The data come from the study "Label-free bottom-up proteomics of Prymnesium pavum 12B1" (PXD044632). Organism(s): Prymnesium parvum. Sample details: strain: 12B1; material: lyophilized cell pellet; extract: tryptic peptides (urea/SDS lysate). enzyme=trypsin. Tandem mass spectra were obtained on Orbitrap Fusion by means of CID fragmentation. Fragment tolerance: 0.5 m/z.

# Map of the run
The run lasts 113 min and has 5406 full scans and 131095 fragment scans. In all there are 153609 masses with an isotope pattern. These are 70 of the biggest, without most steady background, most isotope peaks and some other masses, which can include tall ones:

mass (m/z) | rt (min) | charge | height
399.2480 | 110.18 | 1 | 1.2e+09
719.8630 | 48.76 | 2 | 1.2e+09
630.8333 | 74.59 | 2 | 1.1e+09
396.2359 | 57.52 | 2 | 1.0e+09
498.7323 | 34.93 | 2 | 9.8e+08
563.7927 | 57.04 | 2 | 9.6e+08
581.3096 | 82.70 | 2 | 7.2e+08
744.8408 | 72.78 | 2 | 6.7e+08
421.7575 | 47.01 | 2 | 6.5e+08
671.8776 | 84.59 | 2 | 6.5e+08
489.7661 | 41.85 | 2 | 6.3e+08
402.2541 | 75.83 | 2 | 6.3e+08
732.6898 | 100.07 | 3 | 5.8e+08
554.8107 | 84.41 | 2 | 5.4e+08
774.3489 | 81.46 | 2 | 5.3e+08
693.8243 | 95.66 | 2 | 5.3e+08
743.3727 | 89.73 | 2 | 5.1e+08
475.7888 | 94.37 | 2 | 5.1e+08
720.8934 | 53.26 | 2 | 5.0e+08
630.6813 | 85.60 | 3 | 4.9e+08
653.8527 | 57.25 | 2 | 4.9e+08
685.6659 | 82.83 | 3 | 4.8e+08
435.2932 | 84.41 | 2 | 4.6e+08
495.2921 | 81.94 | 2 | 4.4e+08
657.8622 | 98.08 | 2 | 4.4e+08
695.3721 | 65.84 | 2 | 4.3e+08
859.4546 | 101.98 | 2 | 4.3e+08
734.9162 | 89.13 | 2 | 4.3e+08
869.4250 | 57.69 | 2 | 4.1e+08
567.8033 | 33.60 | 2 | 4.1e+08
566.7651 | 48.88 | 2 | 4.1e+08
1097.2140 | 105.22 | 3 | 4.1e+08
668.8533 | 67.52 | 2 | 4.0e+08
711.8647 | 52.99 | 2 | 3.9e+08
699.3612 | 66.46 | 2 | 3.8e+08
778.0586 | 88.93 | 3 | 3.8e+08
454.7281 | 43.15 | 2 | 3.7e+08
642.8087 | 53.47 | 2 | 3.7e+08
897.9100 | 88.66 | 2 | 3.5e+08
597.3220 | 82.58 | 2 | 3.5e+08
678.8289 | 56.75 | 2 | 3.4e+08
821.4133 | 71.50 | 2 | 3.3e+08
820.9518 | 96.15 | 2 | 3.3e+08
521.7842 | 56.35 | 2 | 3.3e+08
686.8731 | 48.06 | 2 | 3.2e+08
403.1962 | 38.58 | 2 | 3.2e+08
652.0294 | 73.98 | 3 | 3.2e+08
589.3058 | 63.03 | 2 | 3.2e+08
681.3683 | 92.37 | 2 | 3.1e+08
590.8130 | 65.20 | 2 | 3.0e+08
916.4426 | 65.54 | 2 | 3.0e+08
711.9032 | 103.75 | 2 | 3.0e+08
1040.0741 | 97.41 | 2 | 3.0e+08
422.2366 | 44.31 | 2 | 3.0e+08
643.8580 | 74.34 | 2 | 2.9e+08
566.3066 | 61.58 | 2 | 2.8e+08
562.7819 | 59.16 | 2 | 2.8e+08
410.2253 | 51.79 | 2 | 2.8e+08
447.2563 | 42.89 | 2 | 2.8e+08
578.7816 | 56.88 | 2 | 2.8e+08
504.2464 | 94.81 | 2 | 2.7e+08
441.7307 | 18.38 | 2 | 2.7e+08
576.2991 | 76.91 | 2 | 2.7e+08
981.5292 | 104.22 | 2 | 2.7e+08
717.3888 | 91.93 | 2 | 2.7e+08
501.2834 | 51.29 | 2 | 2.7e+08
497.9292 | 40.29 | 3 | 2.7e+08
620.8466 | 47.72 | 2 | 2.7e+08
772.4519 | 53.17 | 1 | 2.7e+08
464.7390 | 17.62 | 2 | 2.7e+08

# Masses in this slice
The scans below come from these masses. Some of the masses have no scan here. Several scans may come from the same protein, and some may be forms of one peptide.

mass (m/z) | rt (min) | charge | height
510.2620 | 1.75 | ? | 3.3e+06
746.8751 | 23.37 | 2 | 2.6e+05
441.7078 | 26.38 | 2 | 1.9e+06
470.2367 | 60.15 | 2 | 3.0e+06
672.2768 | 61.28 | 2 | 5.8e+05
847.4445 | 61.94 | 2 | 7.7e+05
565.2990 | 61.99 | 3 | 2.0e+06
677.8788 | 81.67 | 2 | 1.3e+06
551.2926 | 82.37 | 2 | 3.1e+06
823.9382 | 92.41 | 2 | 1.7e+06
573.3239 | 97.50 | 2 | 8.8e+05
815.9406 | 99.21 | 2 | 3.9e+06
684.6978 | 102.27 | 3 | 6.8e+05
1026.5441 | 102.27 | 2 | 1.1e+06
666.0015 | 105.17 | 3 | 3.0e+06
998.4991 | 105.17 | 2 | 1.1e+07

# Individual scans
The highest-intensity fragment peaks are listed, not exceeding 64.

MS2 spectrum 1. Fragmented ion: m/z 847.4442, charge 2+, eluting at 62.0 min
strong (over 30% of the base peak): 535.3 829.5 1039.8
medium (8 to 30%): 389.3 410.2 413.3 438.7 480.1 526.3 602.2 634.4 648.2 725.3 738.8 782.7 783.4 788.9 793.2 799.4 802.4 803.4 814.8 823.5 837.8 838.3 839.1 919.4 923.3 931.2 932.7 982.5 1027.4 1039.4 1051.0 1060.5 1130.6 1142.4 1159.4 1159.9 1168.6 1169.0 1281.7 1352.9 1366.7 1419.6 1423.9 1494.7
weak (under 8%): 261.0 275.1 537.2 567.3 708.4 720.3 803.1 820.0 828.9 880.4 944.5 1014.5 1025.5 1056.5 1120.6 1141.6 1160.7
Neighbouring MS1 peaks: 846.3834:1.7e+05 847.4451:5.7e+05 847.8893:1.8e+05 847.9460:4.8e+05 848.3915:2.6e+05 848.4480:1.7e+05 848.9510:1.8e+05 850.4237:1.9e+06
Peak labels: y(2) +KK (275.1), y(4) +PY (535.3), y(5) +V (634.4), y(8) +SNF (982.5), y(9) +G (1039.8), y(10) +E (1168.6), y(11) +L (1281.7), y(12) +A (1352.9), y(13) +A (1423.9), y(14) +A (1494.7), b(5) (413.3), b(6) +L (526.3), b(9) +EGS (799.4), b(11) +NF (1060.5), b(12) +V (1159.4), b(14) +PY (1419.6), y(15)-H2O++ (803.1), b(12)-H2O (1141.6), prec-H2O++ (838.3)
Call: AQAAALEGSNFVPYKK, confident, 99%

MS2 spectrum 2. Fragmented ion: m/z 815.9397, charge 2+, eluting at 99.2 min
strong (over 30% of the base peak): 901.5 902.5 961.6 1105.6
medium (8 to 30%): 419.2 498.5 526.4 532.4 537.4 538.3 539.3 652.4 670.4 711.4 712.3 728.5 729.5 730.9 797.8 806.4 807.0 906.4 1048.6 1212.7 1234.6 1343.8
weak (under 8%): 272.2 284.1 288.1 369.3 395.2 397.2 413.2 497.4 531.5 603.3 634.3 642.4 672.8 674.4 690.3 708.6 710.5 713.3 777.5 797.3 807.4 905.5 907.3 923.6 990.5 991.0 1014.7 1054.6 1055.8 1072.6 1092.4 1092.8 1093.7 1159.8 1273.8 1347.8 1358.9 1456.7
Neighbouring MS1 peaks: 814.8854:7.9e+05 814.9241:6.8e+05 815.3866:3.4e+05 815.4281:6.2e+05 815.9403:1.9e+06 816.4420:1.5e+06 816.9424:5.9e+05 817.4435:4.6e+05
Peak labels: y(2) +LR (288.1), y(3) +M (419.2), y(4) +L (532.4), y(5) +A (603.3), y(6) +S (690.3), y(7) +S (777.5), y(9) +PS (961.6), y(10) +S (1048.6), y(11) +G (1105.6), y(12) +E (1234.6), y(13) +L (1347.8), y(13)++ (674.4), y(14)++ +L (730.9), b(3) +GLL (284.1), b(4) +L (397.2), b(5) +E (526.4), b(7) +GS (670.4), b(13) (1212.7), b(14) +M (1343.8), b(15) +L (1456.7), b(7)-H2O (652.4), b(10)-H2O (923.6), a(4) (369.3), a(5) (498.5), a(7) (642.4), prec-H2O++ (807.0)
Call: GLLLEGSPSSSALMLR, confident, 99%

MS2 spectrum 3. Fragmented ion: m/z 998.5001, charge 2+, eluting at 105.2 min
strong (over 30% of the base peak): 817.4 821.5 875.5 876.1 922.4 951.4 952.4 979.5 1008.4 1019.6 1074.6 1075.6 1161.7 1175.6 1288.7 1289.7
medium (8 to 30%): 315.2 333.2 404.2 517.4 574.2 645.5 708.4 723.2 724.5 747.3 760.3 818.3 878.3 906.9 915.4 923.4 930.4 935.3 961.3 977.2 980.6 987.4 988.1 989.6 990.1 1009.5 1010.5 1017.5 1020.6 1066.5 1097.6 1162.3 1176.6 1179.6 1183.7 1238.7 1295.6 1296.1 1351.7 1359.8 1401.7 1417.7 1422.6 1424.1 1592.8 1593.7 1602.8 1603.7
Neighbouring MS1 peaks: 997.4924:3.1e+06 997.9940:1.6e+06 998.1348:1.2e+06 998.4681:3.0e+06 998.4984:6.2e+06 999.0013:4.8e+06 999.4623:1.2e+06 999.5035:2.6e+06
Peak labels: y(3) +EGK (333.2), y(4) +A (404.2), y(5) +L (517.4), y(6) +G (574.2), y(7) +A (645.5), y(8) +D (760.3), y(9) +G (817.4), y(10) +L (930.4), y(11) +S (1017.5), y(12) +G (1074.6), y(13) +T (1175.6), y(14) +L (1288.7), y(15) +E (1417.7), y(18) +GGA (1602.8), y(19)++ +F (875.5), b(7) (708.4), b(8) +L (821.5), b(9) +T (922.4), b(10) +G (979.5), b(11) +S (1066.5), b(12) +L (1179.6), b(14) +GD (1351.7), b(15) +A (1422.6), b(17) +GL (1592.8), y(3)-H2O (315.2), b(12)-H2O (1161.7), prec-H2O++ (989.6), y(9) 13C (818.3), b(9) 13C (923.4), b(10) 13C (980.6), y(12) 13C (1075.6), y(13) 13C (1176.6), y(14) 13C (1289.7), b(17) 13C (1593.7), y(18) 13C (1603.7)
Call: VFFGGAELTGSLGDAGLAEGK, confident, 99%

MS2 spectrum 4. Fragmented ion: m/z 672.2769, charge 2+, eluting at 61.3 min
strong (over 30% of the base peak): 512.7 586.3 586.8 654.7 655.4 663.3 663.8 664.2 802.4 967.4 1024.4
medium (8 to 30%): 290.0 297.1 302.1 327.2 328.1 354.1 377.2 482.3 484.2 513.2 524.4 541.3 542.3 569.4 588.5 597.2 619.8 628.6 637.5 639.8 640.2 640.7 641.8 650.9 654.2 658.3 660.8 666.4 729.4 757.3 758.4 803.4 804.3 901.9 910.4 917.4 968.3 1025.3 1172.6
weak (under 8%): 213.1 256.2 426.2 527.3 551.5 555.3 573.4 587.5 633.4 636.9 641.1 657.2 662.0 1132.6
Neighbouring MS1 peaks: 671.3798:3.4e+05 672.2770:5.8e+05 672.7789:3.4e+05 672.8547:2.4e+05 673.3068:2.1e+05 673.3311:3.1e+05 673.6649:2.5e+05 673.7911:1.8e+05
Peak labels: y(3) +M[Oxidation]C[Carbamidomethyl]R (482.3), y(4) +D (597.2), y(5) +C[Carbamidomethyl] (757.3), y(7) +PL (967.4), y(7)++ (484.2), y(8) +G (1024.4), y(8)++ (512.7), y(9)++ +F (586.3), y(10)++ +T (636.9), b(4) (377.2), b(3)-H2O (302.1), b(6)-H2O (569.4), b(7)-H2O (729.4), prec-H2O++ (663.3), y(5) 13C (758.4), y(7) 13C (968.3), y(8) 13C (1025.3)
Call: ATFGPLC[Carbamidomethyl]DM[Oxidation]C[Carbamidomethyl]R, confident, 99%

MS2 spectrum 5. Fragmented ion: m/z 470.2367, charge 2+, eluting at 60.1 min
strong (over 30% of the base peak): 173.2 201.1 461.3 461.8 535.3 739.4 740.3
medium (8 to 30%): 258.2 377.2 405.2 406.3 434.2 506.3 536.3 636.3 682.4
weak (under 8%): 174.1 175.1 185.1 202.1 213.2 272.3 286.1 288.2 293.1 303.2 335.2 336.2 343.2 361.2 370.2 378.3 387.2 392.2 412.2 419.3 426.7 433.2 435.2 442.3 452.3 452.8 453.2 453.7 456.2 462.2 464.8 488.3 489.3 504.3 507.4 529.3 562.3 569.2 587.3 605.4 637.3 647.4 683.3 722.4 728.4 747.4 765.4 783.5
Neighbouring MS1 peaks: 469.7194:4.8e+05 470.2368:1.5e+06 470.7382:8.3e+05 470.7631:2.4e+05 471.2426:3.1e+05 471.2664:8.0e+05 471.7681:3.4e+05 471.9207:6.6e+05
Peak labels: y(1) +R (175.1), y(2) +C[Carbamidomethyl] (335.2), y(3) +V (434.2), y(4) +T (535.3), y(5) +F (682.4), y(6) +G (739.4), b(2) +SL (201.1), b(3) +G (258.2), b(4) +F (405.2), b(5) +T (506.3), b(6) +V (605.4), b(7) +C[Carbamidomethyl] (765.4), y(6)-NH3 (722.4), b(4)-H2O (387.2), b(5)-H2O (488.3), b(6)-H2O (587.3), b(7)-H2O (747.4), a(2) (173.2), a(4) (377.2), prec-H2O++ (461.3), y(3) 13C (435.2), y(4) 13C (536.3), y(5) 13C (683.3), y(6) 13C (740.3)
Call: SLGFTVC[Carbamidomethyl]R, confident, 99%

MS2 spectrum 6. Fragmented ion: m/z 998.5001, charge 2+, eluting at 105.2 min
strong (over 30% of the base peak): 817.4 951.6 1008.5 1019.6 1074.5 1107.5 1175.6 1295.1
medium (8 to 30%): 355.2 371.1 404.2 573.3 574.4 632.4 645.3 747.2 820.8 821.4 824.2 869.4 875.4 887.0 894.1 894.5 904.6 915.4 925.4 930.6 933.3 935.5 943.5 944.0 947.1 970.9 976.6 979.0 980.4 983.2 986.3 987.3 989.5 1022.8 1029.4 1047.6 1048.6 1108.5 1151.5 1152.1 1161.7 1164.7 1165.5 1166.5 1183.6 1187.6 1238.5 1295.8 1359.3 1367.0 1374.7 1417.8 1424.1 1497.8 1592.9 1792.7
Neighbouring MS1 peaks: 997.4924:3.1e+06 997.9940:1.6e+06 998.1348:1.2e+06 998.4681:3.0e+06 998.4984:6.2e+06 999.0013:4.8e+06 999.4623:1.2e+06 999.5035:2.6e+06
Same precursor as scan 3 and at about the same time. Shared peaks include that scan's y(6), y(7), y(9), y(10), y(12), y(13), y(15) and y(19)++.
Peak labels: y(4) (404.2), y(6) +GL (574.4), y(7) +A (645.3), y(9) +GD (817.4), y(10) +L (930.6), y(12) +GS (1074.5), y(13) +T (1175.6), y(15) +EL (1417.8), y(19)++ (875.4), b(8) (821.4), b(17) (1592.9), b(19) +AE (1792.7), b(12)-H2O (1161.7), a(9) (894.5), prec-H2O++ (989.5)
Call: VFFGGAELTGSLGDAGLAEGK, confident, 99%

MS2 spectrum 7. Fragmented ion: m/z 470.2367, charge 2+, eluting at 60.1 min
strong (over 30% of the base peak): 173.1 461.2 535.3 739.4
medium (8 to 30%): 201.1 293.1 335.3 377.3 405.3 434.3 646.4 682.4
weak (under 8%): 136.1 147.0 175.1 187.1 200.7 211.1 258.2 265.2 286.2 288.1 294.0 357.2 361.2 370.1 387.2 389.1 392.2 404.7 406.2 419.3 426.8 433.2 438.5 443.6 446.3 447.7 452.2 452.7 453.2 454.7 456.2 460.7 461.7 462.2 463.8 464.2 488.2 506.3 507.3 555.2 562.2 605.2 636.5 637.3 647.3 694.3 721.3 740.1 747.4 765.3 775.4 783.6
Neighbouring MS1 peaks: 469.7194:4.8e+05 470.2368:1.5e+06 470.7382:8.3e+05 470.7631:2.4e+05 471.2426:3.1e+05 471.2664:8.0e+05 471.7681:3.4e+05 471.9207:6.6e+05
The same precursor as scan 5 and at about the same time. Shared peaks include that scan's b(5), b(7), y(1), y(2), y(3), y(4), y(5) and y(6).
Peak labels: y(1) +R (175.1), y(2) +C[Carbamidomethyl] (335.3), y(3) +V (434.3), y(4) +T (535.3), y(5) +F (682.4), y(6) +G (739.4), y(7)++ +L (426.8), b(2) +SL (201.1), b(3) +G (258.2), b(4) +F (405.3), b(5) +T (506.3), b(7) +VC[Carbamidomethyl] (765.3), y(6)-H2O (721.3), b(5)-H2O (488.2), a(2) (173.1), a(4) (377.3), prec-H2O++ (461.2), b(4) 13C (406.2)
Call: SLGFTVC[Carbamidomethyl]R, confident, 99%

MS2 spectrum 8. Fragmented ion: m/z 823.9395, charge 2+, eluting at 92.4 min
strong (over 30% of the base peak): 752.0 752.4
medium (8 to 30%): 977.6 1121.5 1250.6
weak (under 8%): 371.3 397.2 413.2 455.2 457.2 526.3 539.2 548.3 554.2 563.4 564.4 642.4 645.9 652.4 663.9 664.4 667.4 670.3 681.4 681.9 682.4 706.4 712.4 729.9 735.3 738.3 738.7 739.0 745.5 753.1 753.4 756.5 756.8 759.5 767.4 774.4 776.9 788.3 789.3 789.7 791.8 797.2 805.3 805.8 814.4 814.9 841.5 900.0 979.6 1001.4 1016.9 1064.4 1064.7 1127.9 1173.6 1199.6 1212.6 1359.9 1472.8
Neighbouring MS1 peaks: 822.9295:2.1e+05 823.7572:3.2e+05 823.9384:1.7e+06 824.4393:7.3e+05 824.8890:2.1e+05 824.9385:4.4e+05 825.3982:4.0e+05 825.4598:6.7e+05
Relative to scan 2, this peptide measures about 16.00 Da heavier. Recurring here: that scan's b(4), b(5), b(7) and b(13). Shifted by that mass: that scan's b(15) to 1472.8, y(4) to 548.3, y(6) to 706.4, y(9) to 977.6, y(10) to 1064.7.
Peak labels: y(4) (548.3), y(6) +SA (706.4), y(9) +PSS (977.6), y(10) +S (1064.7), y(11) +G (1121.5), y(12) +E (1250.6), y(13)++ +L (682.4), y(14)++ +L (739.0), b(4) (397.2), b(5) +E (526.3), b(7) +GS (670.3), b(8) +P (767.4), b(13) (1212.6), b(15) +M[Oxidation]L (1472.8), b(7)-H2O (652.4), a(7) (642.4)
Call: GLLLEGSPSSSALM[Oxidation]LR, confident, 99%

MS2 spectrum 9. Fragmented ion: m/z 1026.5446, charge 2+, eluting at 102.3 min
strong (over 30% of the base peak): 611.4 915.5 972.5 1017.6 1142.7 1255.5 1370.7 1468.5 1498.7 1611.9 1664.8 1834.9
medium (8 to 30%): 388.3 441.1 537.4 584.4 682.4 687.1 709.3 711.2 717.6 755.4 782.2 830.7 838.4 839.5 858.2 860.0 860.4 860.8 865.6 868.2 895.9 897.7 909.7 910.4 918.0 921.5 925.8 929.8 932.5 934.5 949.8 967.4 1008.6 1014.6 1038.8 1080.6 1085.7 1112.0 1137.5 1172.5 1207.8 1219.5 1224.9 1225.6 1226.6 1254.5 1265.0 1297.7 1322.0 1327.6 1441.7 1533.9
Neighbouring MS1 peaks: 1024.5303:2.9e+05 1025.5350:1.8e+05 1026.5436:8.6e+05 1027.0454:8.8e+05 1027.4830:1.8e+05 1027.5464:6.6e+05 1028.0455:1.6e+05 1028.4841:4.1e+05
Peak labels: y(4) (388.3), y(6) +PV (584.4), y(8) +GN (755.4), y(9) +C[Carbamidomethyl] (915.5), y(10) +G (972.5), y(12) +GL (1142.7), y(13) +L (1255.5), y(14) +D (1370.7), y(15) +A (1441.7), y(16) +G (1498.7), y(17) +L (1611.9), y(20)++ +GQA (934.5), b(7) (611.4), b(8) +A (682.4), b(10) +DL (910.4), b(12) +GL (1080.6), b(13) +G (1137.5), b(14) +C[Carbamidomethyl] (1297.7), b(18) (1664.8), b(20) +GL (1834.9), b(6)-NH3 (537.4), prec-H2O++ (1017.6)
Call: ALGQALGADLGLGC[Carbamidomethyl]GNPVGLAK, confident, 99%

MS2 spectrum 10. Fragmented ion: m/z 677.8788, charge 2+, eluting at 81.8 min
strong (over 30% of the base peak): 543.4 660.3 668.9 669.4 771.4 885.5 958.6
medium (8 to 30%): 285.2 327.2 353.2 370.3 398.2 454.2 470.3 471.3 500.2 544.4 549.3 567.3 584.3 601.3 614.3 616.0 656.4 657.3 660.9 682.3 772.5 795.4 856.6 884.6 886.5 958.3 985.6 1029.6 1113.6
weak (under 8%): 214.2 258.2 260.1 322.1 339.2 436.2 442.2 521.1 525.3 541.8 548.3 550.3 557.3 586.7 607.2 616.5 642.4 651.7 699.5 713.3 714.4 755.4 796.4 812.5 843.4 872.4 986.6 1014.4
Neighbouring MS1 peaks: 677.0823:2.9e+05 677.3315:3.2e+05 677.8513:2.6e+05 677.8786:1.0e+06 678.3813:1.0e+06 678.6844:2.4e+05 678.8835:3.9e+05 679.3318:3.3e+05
Peak labels: no ion series assigned
Call: unassigned

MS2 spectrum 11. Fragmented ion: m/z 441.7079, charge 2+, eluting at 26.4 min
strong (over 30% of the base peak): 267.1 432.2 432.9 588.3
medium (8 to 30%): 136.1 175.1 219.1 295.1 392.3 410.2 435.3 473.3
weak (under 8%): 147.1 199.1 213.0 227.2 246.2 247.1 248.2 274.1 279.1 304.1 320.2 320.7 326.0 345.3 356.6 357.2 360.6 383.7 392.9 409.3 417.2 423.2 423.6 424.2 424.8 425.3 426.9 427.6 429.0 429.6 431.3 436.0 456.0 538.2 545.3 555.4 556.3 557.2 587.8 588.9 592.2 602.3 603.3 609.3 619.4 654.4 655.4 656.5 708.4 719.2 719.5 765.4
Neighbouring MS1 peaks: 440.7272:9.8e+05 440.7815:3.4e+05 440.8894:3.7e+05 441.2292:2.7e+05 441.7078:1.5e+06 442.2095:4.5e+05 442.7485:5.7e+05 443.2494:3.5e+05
Peak labels: y(1) +R (175.1), y(2) +V (274.1), y(3) +A (345.3), y(4) +Q (473.3), y(5) +D (588.3), y(6) +M (719.5), b(2) +YM (295.1), b(3) +D (410.2), b(4) +Q (538.2), b(5) +A (609.3), b(6) +V (708.4), b(3)-H2O (392.3), a(2) (267.1), prec-H2O++ (432.2)
Call: YMDQAVR, confident, 99%

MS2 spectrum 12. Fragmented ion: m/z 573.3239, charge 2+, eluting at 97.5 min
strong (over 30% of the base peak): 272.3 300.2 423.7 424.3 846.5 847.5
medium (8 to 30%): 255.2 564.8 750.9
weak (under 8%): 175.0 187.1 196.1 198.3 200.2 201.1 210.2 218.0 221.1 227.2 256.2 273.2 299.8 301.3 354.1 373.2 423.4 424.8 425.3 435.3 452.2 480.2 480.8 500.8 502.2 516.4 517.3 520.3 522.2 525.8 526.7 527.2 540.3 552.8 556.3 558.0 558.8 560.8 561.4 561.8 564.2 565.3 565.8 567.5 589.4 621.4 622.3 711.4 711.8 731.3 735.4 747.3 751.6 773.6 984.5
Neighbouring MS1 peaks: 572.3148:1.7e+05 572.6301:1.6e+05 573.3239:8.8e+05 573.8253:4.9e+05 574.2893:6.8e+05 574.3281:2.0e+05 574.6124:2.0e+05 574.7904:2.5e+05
Peak labels: y(4) (522.2), y(7) +PQV (846.5), y(7)++ (423.7), y(8)++ +I (480.2), b(2) +WI (300.2), a(2) (272.3), prec-H2O++ (564.2), y(7) 13C (847.5)
Call: WIPQVSFIR, confident, 99%

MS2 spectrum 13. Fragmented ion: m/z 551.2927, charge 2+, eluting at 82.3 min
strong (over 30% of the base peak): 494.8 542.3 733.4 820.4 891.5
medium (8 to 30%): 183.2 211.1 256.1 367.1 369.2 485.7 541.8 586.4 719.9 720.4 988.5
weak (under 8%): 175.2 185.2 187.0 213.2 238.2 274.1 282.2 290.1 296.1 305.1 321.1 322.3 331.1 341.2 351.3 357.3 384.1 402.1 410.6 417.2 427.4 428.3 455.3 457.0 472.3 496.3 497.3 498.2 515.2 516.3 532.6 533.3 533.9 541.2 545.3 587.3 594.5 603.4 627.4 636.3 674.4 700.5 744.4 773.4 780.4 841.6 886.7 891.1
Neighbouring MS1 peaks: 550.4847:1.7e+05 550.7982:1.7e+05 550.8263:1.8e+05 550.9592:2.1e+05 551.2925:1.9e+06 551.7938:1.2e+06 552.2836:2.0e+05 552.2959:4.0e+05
Peak labels: y(1) +R (175.2), y(2) +F (322.3), y(4) +QW (636.3), y(5) +P (733.4), y(5)++ (367.1), y(6) +S (820.4), y(7) +A (891.5), y(8) +P (988.5), y(8)++ (494.8), b(2) +LP (211.1), b(3) +A (282.2), b(4) +S (369.2), b(6) +PQ (594.5), b(7) +W (780.4), y(8)-H2O++ (485.7), b(4)-H2O (351.3), a(2) (183.2), a(4) (341.2), prec-H2O++ (542.3)
Call: LPASPQWFR, confident, 99%

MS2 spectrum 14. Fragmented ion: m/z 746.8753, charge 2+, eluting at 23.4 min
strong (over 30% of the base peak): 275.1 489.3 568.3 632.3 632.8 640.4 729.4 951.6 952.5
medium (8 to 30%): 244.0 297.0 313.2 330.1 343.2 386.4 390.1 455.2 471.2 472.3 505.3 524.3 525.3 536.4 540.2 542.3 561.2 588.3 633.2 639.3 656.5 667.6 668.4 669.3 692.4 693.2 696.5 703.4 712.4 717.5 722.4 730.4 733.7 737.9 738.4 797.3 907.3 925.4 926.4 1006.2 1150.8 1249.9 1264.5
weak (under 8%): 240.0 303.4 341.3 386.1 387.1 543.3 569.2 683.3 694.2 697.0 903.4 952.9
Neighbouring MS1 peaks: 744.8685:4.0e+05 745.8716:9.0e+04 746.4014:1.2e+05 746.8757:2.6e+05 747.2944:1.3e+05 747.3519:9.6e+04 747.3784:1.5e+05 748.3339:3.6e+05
Peak labels: y(3) +PAR (343.2), y(4) +Q (471.2), y(5) +P (568.3), y(6) +Q (696.5), y(9) +PSA (951.6), y(12)++ +PSQ (632.3), y(14)++ +AA (703.4), b(6) (542.3), b(7) +P (639.3), b(9) +SA (797.3), b(10) +Q (925.4), b(6)-H2O (524.3), b(10)-H2O (907.3), a(5) (386.1), prec-H2O++ (737.9), b(6) 13C (543.3), y(5) 13C (569.2), y(9) 13C (952.5)
Call: SAAPSQPSAQPQPAR, confident, 99%

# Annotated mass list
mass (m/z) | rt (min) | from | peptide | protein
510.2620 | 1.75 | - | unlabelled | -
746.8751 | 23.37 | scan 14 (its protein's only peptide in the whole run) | SAAPSQPSAQPQPAR | Centrosomal protein of 162 kDa (A0AB34IZG7) (rests on one peptide)
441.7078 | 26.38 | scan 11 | YMDQAVR | Sm domain-containing protein (A0AB34J1M3)
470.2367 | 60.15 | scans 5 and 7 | SLGFTVC[Carbamidomethyl]R | Sm domain-containing protein (A0AB34J1M3)
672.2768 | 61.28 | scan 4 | ATFGPLC[Carbamidomethyl]DM[Oxidation]C[Carbamidomethyl]R | Methyltransferase FkbM domain-containing protein (A0AB34K8T5)
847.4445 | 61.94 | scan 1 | AQAAALEGSNFVPYKK | Methyltransferase FkbM domain-containing protein (A0AB34K8T5)
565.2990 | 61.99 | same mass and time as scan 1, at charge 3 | AQAAALEGSNFVPYKK | Methyltransferase FkbM domain-containing protein (A0AB34K8T5)
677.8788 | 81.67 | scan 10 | unlabelled | -
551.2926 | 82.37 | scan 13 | LPASPQWFR | Methyltransferase FkbM domain-containing protein (A0AB34K8T5)
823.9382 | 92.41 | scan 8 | GLLLEGSPSSSALM[Oxidation]LR | Methyltransferase FkbM domain-containing protein (A0AB34K8T5)
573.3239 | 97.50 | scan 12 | WIPQVSFIR | ABC transporter domain-containing protein (A0AB34IFU4)
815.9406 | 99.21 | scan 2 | GLLLEGSPSSSALMLR | Methyltransferase FkbM domain-containing protein (A0AB34K8T5)
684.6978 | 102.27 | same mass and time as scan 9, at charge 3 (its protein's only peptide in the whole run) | ALGQALGADLGLGC[Carbamidomethyl]GNPVGLAK | Arsenite methyltransferase (A0AB34JYM1) (rests on one peptide)
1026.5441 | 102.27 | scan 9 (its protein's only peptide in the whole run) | ALGQALGADLGLGC[Carbamidomethyl]GNPVGLAK | Arsenite methyltransferase (A0AB34JYM1) (rests on one peptide)
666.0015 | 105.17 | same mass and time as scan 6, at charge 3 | VFFGGAELTGSLGDAGLAEGK | Ubiquitin-like domain-containing protein (A0AB34JAN2)
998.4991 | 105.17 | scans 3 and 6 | VFFGGAELTGSLGDAGLAEGK | Ubiquitin-like domain-containing protein (A0AB34JAN2)

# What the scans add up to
- Scans 1, 2, 4, 8 and 13: 4 peptides of Methyltransferase FkbM domain-containing protein (AB1Y20_001800, A0AB34K8T5). These scans cover residues 107-122, 255-263, 271-281 and 310-325 of its 338 residues.
- Scans 5, 7 and 11: 2 peptides of Sm domain-containing protein (AB1Y20_005875, A0AB34J1M3). These scans cover residues 15-21 and 67-74 of its 105 residues.